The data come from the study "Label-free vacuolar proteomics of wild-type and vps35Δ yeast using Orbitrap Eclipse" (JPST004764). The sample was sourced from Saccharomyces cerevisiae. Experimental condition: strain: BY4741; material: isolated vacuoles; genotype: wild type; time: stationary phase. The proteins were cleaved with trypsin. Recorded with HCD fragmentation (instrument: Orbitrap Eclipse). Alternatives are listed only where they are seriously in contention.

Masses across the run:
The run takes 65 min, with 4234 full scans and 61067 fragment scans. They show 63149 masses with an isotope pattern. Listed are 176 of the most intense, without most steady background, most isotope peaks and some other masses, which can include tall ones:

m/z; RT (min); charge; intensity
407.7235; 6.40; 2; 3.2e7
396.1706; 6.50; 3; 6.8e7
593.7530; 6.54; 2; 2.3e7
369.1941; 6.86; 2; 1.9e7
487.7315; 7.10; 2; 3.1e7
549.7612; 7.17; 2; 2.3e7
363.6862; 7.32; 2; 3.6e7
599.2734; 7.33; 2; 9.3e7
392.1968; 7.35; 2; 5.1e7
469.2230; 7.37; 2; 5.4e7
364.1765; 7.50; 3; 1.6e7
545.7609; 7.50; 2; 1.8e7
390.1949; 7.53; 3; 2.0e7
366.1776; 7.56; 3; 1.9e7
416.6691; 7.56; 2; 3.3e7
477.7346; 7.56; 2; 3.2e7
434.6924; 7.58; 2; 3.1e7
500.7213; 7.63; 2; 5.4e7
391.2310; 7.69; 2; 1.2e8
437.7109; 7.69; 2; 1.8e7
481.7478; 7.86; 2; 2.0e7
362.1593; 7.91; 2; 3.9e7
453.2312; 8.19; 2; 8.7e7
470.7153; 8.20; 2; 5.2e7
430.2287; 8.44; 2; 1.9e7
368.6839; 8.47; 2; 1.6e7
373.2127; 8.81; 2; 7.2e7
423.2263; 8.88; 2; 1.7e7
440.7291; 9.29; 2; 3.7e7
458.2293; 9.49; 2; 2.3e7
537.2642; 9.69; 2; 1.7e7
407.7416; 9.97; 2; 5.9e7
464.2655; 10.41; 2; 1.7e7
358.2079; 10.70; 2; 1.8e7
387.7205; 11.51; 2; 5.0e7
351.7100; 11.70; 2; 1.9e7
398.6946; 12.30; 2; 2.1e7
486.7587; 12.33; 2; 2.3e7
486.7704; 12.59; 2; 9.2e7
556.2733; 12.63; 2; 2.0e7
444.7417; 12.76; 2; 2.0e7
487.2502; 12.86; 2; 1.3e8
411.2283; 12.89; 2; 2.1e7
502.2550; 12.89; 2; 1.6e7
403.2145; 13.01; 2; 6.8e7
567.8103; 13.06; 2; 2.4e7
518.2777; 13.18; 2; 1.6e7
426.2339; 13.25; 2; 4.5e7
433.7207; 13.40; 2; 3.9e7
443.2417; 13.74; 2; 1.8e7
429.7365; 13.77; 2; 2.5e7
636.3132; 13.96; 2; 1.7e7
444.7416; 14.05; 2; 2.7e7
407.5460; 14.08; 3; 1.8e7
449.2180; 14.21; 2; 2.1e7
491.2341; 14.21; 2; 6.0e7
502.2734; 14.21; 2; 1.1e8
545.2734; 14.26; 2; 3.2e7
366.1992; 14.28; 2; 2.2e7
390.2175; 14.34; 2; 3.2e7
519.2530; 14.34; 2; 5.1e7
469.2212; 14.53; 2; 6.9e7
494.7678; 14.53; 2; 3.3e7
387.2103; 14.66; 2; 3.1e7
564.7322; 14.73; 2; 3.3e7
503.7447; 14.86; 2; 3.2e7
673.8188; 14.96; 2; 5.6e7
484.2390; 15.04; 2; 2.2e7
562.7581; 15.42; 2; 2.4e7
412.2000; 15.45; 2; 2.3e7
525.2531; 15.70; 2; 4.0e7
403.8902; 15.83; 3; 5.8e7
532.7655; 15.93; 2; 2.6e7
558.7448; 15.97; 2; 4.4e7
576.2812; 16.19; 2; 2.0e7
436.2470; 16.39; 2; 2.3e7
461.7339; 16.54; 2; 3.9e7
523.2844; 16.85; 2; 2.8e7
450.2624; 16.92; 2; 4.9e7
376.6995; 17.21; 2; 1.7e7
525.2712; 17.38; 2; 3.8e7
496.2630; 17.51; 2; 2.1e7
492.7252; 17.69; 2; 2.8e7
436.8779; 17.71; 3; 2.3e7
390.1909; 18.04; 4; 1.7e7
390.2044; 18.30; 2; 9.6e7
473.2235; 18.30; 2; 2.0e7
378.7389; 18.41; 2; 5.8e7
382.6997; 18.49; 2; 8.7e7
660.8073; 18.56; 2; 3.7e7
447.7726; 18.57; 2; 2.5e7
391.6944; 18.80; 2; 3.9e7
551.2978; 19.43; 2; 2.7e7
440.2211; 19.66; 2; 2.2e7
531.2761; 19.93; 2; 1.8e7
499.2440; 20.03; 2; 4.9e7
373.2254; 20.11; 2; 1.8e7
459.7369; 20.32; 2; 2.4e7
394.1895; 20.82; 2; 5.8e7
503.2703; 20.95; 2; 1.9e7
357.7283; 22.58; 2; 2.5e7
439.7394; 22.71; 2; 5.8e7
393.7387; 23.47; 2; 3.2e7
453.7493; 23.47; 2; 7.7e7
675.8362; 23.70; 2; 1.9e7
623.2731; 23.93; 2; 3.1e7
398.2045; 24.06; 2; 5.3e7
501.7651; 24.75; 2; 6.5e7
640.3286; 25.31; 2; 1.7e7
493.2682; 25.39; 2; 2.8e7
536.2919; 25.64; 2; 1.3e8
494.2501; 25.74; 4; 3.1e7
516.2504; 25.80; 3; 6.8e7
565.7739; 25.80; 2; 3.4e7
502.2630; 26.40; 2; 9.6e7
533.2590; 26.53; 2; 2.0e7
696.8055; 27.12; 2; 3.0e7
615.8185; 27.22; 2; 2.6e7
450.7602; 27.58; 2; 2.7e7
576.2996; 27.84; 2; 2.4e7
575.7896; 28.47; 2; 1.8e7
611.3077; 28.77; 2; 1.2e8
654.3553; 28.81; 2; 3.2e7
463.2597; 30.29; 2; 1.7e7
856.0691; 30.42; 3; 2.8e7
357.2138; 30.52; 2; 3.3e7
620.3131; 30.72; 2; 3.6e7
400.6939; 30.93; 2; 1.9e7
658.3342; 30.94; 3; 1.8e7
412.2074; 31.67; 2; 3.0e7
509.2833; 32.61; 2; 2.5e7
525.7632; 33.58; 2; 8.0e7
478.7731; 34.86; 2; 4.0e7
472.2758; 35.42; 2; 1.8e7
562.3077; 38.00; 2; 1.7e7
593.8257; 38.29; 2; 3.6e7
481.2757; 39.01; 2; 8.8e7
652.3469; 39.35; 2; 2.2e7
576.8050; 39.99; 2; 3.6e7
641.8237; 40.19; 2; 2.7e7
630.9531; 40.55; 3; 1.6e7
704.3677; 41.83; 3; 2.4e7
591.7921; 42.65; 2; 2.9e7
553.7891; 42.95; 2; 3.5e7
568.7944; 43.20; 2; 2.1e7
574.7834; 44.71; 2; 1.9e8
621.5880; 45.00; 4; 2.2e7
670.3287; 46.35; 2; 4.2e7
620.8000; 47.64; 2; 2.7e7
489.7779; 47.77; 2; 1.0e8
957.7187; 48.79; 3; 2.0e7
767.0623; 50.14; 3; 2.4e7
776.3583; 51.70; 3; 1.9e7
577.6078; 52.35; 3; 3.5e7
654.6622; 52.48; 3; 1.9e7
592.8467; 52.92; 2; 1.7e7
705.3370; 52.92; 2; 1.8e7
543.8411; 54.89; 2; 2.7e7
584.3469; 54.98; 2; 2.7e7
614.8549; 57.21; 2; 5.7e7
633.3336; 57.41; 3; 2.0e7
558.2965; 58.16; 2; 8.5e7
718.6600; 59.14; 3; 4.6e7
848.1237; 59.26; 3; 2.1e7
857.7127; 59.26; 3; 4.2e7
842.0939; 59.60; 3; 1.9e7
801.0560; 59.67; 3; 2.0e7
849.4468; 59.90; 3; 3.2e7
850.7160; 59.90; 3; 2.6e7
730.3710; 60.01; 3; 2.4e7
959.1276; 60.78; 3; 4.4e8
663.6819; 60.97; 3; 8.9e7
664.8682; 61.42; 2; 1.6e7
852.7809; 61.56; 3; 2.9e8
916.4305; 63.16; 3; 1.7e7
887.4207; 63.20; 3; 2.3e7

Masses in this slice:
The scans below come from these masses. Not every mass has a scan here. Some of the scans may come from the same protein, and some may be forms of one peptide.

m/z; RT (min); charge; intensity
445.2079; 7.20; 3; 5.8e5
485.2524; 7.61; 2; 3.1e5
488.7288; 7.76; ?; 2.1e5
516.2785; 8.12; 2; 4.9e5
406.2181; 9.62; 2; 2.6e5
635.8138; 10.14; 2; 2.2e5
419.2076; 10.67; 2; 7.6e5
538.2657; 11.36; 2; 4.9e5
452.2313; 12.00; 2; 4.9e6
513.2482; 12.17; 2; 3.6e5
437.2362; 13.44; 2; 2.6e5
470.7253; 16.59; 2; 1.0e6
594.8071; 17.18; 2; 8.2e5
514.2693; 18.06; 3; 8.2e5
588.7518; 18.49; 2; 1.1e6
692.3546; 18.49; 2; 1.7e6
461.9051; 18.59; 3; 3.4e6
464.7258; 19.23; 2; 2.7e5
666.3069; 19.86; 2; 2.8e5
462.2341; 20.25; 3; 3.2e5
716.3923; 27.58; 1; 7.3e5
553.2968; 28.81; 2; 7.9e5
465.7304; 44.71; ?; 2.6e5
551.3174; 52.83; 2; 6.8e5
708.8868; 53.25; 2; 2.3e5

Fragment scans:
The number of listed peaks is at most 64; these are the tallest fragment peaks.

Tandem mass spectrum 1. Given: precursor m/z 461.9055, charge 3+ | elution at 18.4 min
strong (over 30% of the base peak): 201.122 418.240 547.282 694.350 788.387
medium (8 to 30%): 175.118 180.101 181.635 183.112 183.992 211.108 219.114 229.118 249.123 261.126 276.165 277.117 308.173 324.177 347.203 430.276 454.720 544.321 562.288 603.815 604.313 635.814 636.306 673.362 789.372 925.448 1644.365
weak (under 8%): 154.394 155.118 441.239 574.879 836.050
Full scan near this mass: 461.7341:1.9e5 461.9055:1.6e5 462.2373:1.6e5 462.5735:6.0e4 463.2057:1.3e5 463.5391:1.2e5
Marked peaks:
m/z 175.118: y1
m/z 261.126: b2
m/z 430.276: y4
m/z 544.321: y5
m/z 603.815: y11-64^2
m/z 604.313: y11-64^2 13C
m/z 635.814: y11^2
m/z 673.362: y6
m/z 788.387: y7
m/z 925.448: y8
Ranked matches:
1. LM(+15.99)VVHDENGVVR (firm)
Likely interfering peptide: EVFEAATR, 2+, precursor 461.73. Ions: b2 229.118, y2 276.165, y3 347.203, y4 418.240, y5 547.282, y6 694.350

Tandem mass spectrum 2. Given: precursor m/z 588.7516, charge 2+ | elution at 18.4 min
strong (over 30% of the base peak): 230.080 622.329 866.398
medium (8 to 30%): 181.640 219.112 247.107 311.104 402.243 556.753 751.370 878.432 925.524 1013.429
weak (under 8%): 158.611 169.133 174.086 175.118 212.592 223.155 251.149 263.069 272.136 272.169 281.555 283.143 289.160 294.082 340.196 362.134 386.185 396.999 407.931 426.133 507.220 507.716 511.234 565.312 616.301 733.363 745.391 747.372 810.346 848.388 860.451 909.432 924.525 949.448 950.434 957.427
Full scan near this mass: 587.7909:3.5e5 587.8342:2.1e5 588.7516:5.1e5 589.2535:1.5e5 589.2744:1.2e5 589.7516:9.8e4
Marked peaks:
m/z 175.118: y1
m/z 247.107: b2-64
m/z 263.069: int. M(+15.99)D
m/z 272.136: y2-17
m/z 289.160: y2
m/z 311.104: b2
m/z 362.134: b3-64
m/z 402.243: y3
m/z 426.133: b3
m/z 507.220: y8^2
m/z 556.753: p-64^2
m/z 565.312: y4
m/z 622.329: y5
m/z 733.363: y6-18
m/z 751.370: y6
m/z 848.388: y7-18
m/z 866.398: y7
m/z 1013.429: y8
Ranked matches:
1. YM(+15.99)DEGYINR (firm)

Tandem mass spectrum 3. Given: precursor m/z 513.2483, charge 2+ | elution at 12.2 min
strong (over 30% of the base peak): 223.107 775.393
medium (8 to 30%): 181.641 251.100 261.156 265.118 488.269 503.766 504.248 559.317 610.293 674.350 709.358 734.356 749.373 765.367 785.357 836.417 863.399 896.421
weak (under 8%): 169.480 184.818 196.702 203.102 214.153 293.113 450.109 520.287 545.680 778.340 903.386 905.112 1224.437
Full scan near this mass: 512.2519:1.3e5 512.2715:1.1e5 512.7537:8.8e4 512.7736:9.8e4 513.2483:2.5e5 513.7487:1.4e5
Marked peaks:
m/z 223.107: a2
m/z 251.100: b2
m/z 261.156: y2
m/z 265.118: int. YT
m/z 504.248: p-18^2
m/z 559.317: y5
m/z 674.350: y6
m/z 775.393: y7
Ranked matches:
1. SYTDANINK (firm)

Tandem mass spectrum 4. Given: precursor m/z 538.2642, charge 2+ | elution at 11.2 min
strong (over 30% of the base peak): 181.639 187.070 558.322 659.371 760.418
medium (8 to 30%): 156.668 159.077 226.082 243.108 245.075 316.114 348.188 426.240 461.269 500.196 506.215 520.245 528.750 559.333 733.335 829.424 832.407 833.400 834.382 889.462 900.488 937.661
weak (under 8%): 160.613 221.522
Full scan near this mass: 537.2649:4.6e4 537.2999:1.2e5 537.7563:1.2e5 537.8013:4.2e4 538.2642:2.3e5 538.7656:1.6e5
Marked peaks:
m/z 159.077: a2
m/z 187.070: b2
m/z 245.075: int. DE
m/z 316.114: b3
m/z 348.188: y3
m/z 461.269: y4
m/z 500.196: b5-18
m/z 558.322: y5
m/z 659.371: y6
m/z 760.418: y7
m/z 889.462: y8
Ranked matches:
1. ADETTPLNSK (firm)

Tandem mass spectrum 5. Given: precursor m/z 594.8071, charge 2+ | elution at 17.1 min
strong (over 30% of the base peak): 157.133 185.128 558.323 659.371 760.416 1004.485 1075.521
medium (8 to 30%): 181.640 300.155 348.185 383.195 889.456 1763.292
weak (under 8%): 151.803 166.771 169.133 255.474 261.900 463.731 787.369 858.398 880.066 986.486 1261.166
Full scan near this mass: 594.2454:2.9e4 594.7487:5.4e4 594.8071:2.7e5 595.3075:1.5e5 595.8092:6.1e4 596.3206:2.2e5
Compared with scan 4, the neutral mass is about 113.09 Da heavier. The peaks in common include that scan's y3, y5, y6, y7 and y8. Shifted by that mass: that scan's b2 to 300.155 (b3 here).
Marked peaks:
m/z 157.133: a2
m/z 185.128: b2
m/z 300.155: b3
m/z 348.185: y3
m/z 558.323: y5
m/z 659.371: y6
m/z 760.416: y7
m/z 889.456: y8
m/z 1004.485: y9
m/z 1075.521: y10
Ranked matches:
1. IADETTPLNSK (firm)

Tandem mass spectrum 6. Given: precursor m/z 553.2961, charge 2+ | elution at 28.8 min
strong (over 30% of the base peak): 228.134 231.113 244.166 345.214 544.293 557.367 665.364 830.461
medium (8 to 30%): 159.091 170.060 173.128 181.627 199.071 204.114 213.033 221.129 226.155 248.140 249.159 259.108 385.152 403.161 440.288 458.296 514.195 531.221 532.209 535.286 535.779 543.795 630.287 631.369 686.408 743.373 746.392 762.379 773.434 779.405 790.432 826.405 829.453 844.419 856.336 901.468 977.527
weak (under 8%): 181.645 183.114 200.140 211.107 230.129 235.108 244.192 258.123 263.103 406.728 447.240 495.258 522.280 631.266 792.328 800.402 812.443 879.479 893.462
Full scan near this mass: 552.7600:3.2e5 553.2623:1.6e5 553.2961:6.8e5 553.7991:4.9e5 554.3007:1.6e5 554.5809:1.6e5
Marked peaks:
m/z 226.155: y2-18
m/z 244.166: y2
m/z 248.140: a2
m/z 258.123: b2-18
m/z 259.108: b2-17
m/z 345.214: y3
m/z 403.161: b4-17
m/z 406.728: y8-18^2
m/z 440.288: y4-18
m/z 458.296: y4
m/z 531.221: b5-18
m/z 532.209: b5-17
m/z 544.293: p-18^2
m/z 557.367: y5
m/z 630.287: b6-18
m/z 631.266: b6-17
m/z 686.408: y6
m/z 743.373: b7-18
m/z 773.434: y7
m/z 812.443: y8-18
m/z 830.461: y8
m/z 844.419: b8-18
m/z 977.527: y9
Ranked matches:
1. QFGSEVLTPK (firm)

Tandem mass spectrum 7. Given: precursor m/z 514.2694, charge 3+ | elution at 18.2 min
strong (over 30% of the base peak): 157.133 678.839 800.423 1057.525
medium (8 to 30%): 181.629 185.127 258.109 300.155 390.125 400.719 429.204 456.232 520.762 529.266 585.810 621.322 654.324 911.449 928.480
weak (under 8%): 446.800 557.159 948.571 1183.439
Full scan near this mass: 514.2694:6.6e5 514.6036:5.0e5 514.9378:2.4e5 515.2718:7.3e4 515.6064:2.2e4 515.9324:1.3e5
Marked peaks:
m/z 157.133: a2
m/z 185.127: b2
m/z 300.155: b3
m/z 429.204: b4
m/z 585.810: b11^2
m/z 621.322: y11^2
m/z 654.324: b12^2
m/z 678.839: y12^2
Ranked matches:
1. IADETTPLNSKHSK (fair)

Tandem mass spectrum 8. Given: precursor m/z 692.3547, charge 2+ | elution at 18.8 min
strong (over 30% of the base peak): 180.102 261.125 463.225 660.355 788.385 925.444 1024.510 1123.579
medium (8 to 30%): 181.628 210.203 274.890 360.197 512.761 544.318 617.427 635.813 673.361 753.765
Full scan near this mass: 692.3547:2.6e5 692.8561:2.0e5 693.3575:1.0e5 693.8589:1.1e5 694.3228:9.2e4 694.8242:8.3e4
The same neutral mass as scan 1, in a different charge state and at about the same time. Recurring here: that scan's b2, y5, y6, y7, y8 and y11^2.
Marked peaks:
m/z 261.125: b2
m/z 360.197: b3
m/z 463.225: y8^2
m/z 512.761: y9^2
m/z 544.318: y5
m/z 635.813: y11^2
m/z 660.355: p-64^2
m/z 673.361: y6
m/z 788.385: y7
m/z 925.444: y8
m/z 1024.510: y9
m/z 1123.579: y10
Ranked matches:
1. LM(+15.99)VVHDENGVVR (firm)

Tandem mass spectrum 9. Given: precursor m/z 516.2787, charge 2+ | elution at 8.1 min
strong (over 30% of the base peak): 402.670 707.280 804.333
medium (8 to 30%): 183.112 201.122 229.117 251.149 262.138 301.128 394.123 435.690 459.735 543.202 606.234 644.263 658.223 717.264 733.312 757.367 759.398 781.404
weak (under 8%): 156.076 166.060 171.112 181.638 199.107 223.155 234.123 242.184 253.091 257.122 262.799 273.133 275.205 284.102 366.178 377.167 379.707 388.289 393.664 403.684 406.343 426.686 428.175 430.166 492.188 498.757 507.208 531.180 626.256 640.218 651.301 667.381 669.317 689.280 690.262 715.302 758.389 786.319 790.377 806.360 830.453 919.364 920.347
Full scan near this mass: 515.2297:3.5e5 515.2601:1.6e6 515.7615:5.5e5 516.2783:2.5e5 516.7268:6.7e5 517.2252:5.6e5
Marked peaks:
m/z 223.155: a2
m/z 251.149: b2
m/z 275.205: y2
m/z 366.178: b3
m/z 388.289: y3
m/z 459.735: y7^2
m/z 626.256: b5-18
m/z 644.263: b5
m/z 781.404: y6
Ranked matches:
1. LHDYDLKK (firm)

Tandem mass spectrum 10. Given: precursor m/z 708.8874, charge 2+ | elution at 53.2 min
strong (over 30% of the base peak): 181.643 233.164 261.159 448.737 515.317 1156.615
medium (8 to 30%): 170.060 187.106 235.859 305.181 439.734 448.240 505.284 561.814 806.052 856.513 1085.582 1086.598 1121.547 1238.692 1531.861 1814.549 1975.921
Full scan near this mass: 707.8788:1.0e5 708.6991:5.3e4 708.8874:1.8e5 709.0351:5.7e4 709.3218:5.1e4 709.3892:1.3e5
Marked peaks:
m/z 233.164: a2
m/z 261.159: b2
m/z 305.181: y3
m/z 515.317: y5
m/z 856.513: y8
m/z 1085.582: y10
m/z 1156.615: y11
Ranked matches:
1. LFADNDLIPISAK (good)

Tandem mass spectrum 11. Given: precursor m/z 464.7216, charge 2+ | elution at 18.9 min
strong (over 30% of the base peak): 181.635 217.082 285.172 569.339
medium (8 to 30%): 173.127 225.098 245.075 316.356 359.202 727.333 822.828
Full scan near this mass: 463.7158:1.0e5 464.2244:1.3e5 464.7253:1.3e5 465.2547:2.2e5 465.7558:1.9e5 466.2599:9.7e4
Marked peaks:
m/z 217.082: a2
m/z 245.075: b2
m/z 285.172: y5^2
m/z 359.202: y3
m/z 569.339: y5
Ranked matches:
1. DEDPLSPR (fair)

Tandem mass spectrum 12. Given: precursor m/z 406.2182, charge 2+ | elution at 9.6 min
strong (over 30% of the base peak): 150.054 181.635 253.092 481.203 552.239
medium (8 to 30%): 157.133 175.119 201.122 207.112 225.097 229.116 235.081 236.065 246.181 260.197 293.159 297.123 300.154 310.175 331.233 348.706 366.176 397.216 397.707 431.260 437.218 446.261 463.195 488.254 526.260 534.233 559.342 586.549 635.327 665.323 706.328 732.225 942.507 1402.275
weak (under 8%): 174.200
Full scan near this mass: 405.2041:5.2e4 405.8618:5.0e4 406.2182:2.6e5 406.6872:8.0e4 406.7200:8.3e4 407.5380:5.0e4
Marked peaks:
m/z 201.122: int. ID-28
m/z 225.097: a2
m/z 229.116: int. ID
m/z 235.081: b2-18
m/z 253.092: b2
m/z 260.197: y2
m/z 300.154: int. IDA
m/z 331.233: y3
m/z 348.706: y6^2
m/z 366.176: b3
m/z 397.216: p-18^2
m/z 397.707: p-17^2
m/z 446.261: y4
m/z 463.195: b4-18
m/z 481.203: b4
m/z 534.233: b5-18
m/z 552.239: b5
m/z 559.342: y5
m/z 665.323: b6
Ranked matches:
1. DHIDALK (firm)

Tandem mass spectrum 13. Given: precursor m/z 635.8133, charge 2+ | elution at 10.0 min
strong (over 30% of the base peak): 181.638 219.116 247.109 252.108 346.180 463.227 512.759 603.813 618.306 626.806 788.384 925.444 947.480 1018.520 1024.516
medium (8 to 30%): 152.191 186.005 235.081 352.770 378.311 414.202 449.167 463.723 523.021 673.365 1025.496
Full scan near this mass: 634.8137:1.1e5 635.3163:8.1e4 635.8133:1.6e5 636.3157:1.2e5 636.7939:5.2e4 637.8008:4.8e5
Relative to scan 1, this peptide measures about 113.08 Da lighter. The peaks in common include that scan's y6, y7 and y8.
Marked peaks:
m/z 219.116: a2
m/z 247.109: b2
m/z 346.180: b3
m/z 463.227: y8^2
m/z 512.759: y9^2
m/z 603.813: p-64^2
m/z 626.806: p-18^2
m/z 673.365: y6
m/z 788.384: y7
m/z 925.444: y8
m/z 1024.516: y9
Ranked matches:
1. M(+15.99)VVHDENGVVR (fair)

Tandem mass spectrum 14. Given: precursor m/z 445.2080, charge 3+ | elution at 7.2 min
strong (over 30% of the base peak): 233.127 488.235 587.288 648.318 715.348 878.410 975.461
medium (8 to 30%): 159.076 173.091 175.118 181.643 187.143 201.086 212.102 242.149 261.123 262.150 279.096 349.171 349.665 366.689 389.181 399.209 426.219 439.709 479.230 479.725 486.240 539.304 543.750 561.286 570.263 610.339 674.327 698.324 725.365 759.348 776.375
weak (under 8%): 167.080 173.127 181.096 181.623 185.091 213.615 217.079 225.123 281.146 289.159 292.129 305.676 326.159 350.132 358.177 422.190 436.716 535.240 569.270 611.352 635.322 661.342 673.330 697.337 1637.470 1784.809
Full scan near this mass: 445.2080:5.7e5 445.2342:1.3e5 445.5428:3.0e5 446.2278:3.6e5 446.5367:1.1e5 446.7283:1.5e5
Marked peaks:
m/z 159.076: b2
m/z 173.091: int. AE-28
m/z 175.118: y1
m/z 201.086: int. AE
m/z 212.102: b3-18
m/z 233.127: int. PY-28
m/z 261.123: int. PY
m/z 262.150: y2
m/z 292.129: int. YQ
m/z 349.171: y6-18^2
m/z 349.665: y6-17^2
m/z 358.177: y6^2
m/z 389.181: int. PYQ
m/z 399.209: y3
m/z 439.709: y7^2
m/z 479.230: y8-18^2
m/z 479.725: y8-17^2
m/z 486.240: y4
m/z 488.235: y8^2
m/z 543.750: y9-18^2
m/z 570.263: y5-17
m/z 587.288: y5
m/z 697.337: y6-18
m/z 698.324: y6-17
m/z 715.348: y6
m/z 878.410: y7
m/z 975.461: y8
Ranked matches:
1. ASAEPYQTSHSR (firm)

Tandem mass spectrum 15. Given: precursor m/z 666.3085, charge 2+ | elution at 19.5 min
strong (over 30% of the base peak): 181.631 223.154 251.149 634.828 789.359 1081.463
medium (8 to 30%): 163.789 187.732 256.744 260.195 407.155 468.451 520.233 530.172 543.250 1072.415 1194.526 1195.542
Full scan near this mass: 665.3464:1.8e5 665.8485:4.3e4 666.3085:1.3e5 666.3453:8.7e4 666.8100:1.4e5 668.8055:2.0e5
Marked peaks:
m/z 223.154: a2
m/z 251.149: b2
m/z 260.195: y2
m/z 530.172: int. PSDDD
m/z 543.250: b4
m/z 789.359: y7
m/z 1072.415: b9
m/z 1081.463: y9
Ranked matches:
1. HIYEPSDDDLK (fair)

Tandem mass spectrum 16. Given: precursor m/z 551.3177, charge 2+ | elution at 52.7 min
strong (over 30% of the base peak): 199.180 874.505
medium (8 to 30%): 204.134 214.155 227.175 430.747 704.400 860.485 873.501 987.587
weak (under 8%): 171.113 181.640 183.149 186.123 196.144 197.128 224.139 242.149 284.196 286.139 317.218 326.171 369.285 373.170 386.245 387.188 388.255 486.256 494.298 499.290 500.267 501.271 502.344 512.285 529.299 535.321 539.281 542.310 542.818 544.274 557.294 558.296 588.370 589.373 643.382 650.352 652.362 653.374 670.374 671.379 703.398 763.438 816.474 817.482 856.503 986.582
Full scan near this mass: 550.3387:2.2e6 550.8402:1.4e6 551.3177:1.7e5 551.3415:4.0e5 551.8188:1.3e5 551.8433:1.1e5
Marked peaks:
m/z 186.123: y2-18
m/z 204.134: y2
m/z 214.155: a2
m/z 224.139: b2-18
m/z 242.149: b2
m/z 317.218: y3
m/z 388.255: y4
m/z 430.747: y8^2
m/z 535.321: y5
m/z 542.310: p-18^2
m/z 650.352: y6
m/z 763.438: y7
m/z 860.485: y8
Ranked matches:
1. QLPLDFALGK (firm)

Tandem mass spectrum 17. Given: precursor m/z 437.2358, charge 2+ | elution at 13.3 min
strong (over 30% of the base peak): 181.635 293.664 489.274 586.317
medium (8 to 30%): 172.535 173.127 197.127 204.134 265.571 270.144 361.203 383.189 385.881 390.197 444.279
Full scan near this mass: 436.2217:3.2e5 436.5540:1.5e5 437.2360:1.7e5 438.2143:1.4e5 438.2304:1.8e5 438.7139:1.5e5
Marked peaks:
m/z 197.127: int. PV
m/z 204.134: y2
m/z 270.144: b3-18
m/z 293.664: y6^2
m/z 390.197: y4
m/z 489.274: y5
m/z 586.317: y6
Ranked matches:
1. SSLPVADGK (firm)

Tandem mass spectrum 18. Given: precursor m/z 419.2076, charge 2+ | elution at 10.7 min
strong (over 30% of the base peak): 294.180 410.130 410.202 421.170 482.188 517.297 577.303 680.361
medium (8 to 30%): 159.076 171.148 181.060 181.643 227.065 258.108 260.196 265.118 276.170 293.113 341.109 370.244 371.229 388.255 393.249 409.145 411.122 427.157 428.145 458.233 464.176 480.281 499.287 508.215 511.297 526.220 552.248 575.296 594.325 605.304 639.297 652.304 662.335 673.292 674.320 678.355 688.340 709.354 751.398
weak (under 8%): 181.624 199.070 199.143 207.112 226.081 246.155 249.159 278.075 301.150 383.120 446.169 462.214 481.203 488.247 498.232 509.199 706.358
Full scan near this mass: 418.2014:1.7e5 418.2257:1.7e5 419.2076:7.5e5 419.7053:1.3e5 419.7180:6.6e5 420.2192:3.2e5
Marked peaks:
m/z 226.081: b2-18
m/z 227.065: b2-17
m/z 276.170: y2-18
m/z 294.180: y2
m/z 301.150: int. NSV
m/z 341.109: b3-17
m/z 393.249: y3
m/z 410.202: p-18^2
m/z 427.157: b4-18
m/z 480.281: y4
m/z 526.220: b5-18
m/z 577.303: y5-17
m/z 594.325: y5
m/z 673.292: b6-18
m/z 709.354: y6
Ranked matches:
1. QDNSVFK (firm)

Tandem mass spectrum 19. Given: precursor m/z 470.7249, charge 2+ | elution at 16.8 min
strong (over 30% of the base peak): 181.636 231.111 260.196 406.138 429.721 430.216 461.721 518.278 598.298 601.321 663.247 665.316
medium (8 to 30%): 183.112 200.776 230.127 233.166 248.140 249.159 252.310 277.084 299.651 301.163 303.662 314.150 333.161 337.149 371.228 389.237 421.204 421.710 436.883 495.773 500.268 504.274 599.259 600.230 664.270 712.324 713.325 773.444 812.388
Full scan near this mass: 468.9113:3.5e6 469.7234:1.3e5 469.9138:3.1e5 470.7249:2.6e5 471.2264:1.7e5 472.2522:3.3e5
Marked peaks:
m/z 248.140: a2
m/z 260.196: y2
m/z 301.163: y5-64^2
m/z 333.161: y5^2
m/z 371.228: y3-18
m/z 389.237: y3
m/z 406.138: b3-17
m/z 461.721: p-18^2
m/z 500.268: y4-18
m/z 518.278: y4
m/z 601.321: y5-64
m/z 663.247: b5-18
m/z 665.316: y5
m/z 812.388: y6
Ranked matches:
1. QFM(+15.99)EELK (firm)

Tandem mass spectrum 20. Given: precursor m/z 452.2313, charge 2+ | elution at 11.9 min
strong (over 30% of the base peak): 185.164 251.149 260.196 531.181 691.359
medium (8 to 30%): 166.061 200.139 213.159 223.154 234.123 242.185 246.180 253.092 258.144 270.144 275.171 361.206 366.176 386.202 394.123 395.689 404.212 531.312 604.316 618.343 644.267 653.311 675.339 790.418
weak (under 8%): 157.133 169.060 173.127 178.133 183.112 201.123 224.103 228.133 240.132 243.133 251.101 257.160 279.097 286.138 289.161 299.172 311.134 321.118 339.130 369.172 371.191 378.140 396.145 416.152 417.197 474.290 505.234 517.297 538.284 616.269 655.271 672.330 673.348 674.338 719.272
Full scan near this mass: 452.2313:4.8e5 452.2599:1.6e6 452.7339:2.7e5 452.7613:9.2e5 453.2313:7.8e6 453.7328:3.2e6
Compared with scan 9, this peptide measures about 128.09 Da lighter. Recurring here: that scan's b2, b3 and b5. Shifted by that mass, divided by the ion's charge: scan 9's y3 to 260.196 (y2 here), y6 to 653.311 (y5 here), y7^2 to 395.689 (y6^2 here).
Marked peaks:
m/z 223.154: a2
m/z 242.185: y2-18
m/z 251.149: b2
m/z 260.196: y2
m/z 366.176: b3
m/z 394.123: int. DYD
m/z 395.689: y6^2
m/z 416.152: int. HDY
m/z 531.181: int. HDYD
m/z 538.284: y4
m/z 616.269: a5
m/z 644.267: b5
m/z 653.311: y5
Ranked matches:
1. LHDYDLK (good)

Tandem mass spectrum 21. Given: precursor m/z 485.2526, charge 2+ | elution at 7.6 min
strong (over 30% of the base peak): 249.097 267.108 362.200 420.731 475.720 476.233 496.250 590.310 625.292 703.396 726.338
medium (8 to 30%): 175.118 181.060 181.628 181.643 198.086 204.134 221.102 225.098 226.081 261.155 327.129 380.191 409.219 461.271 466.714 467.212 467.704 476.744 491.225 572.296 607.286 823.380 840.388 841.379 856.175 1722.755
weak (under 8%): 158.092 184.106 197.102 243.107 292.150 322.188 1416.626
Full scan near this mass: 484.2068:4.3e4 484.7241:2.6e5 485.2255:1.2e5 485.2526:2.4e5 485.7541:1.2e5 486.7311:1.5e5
Marked peaks:
m/z 204.134: y2
m/z 249.097: b2-18
m/z 261.155: y3
m/z 267.108: b2
m/z 362.200: y4
m/z 380.191: b3
m/z 420.731: y8^2
m/z 461.271: y5
m/z 476.744: p-17^2
m/z 491.225: b4-18
m/z 572.296: y6-18
m/z 590.310: y6
m/z 703.396: y7
m/z 823.380: b8
Ranked matches:
1. EHLEVTGGK (firm)
Likely interfering peptide: QNTESSFR, 2+, precursor 484.72. Ions: y1 175.118, b2 243.107, y2 322.188, y3 409.219, y4 496.250, y5 625.292, y6 726.338

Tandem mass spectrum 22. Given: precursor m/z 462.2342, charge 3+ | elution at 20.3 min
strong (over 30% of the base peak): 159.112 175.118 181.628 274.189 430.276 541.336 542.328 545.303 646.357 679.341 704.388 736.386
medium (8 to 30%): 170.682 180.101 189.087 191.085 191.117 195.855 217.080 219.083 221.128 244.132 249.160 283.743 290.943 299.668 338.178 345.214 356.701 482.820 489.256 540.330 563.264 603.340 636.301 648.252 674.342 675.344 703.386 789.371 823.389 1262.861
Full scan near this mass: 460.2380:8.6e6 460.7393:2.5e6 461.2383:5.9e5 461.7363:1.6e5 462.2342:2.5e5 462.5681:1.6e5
Against scan 8, the neutral mass is about 0.99 Da heavier. Moved by the same mass, divided by the ion's charge: scan 8's y5 to 545.303, y6 to 674.342, y7 to 789.371, y11^2 to 636.301.
Marked peaks:
m/z 175.118: y1
m/z 274.189: y2
m/z 430.276: y4
m/z 545.303: y5
m/z 636.301: y11^2
m/z 674.342: y6
m/z 789.371: y7
Ranked matches:
1. LM(+15.99)VVHDEN(+0.98)GVVR (firm)

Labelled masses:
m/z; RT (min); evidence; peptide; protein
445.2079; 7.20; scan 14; ASAEPYQTSHSR; YPR114W
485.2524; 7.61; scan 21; EHLEVTGGK; GLN4
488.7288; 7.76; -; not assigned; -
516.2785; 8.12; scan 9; LHDYDLKK; SMF3
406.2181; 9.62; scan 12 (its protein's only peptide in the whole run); DHIDALK; SSL1 (or a close relative) (rests on one peptide)
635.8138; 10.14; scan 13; M(+15.99)VVHDENGVVR (uncertain); SMF3, if the peptide is right
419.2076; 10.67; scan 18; QDNSVFK; CDC3
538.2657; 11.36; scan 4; ADETTPLNSK; SMF3
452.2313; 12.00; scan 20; LHDYDLK; SMF3
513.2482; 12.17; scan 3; SYTDANINK; CYC7
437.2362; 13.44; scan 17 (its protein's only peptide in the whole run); SSLPVADGK; BSC2 (rests on one peptide)
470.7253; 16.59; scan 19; QFM(+15.99)EELK; CDC3
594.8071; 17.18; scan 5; IADETTPLNSK; SMF3
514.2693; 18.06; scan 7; IADETTPLNSKHSK (uncertain); SMF3, if the peptide is right
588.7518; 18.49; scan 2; YM(+15.99)DEGYINR; VAN1
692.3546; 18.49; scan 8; LM(+15.99)VVHDENGVVR; SMF3
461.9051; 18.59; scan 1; LM(+15.99)VVHDENGVVR; SMF3
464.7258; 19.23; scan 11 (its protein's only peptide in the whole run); DEDPLSPR (uncertain); HBT1, if the peptide is right (rests on one peptide)
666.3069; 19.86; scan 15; HIYEPSDDDLK (uncertain); VAN1, if the peptide is right
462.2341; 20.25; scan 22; LM(+15.99)VVHDEN(+0.98)GVVR; SMF3
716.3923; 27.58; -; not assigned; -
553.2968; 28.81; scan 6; QFGSEVLTPK; VAN1
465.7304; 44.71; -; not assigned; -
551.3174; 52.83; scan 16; QLPLDFALGK; HEM15
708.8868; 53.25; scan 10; LFADNDLIPISAK; HEM15

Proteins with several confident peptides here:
- Scans 1, 4, 5, 8, 9, 20 and 22: 5 peptides of Iron transporter SMF3 (SMF3, Q12078). These scans cover residues 226-233, 401-412 and 420-430 of its 473 residues. Scans 7 and 13 may belong here too.
- Scans 2 and 6: 2 peptides of Mannan polymerase I complex VAN1 subunit (VAN1, P23642). These scans cover residues 146-155 and 279-287 of its 535 residues. Scan 15 may belong here too.
- Scans 10 and 16: 2 peptides of Ferrochelatase, mitochondrial (HEM15, P16622). These scans cover residues 62-74 and 366-375 of its 393 residues.
- Scans 18 and 19: 2 peptides of Cell division control protein 3 (CDC3, P32457). These scans cover residues 387-393 and 416-422 of its 520 residues.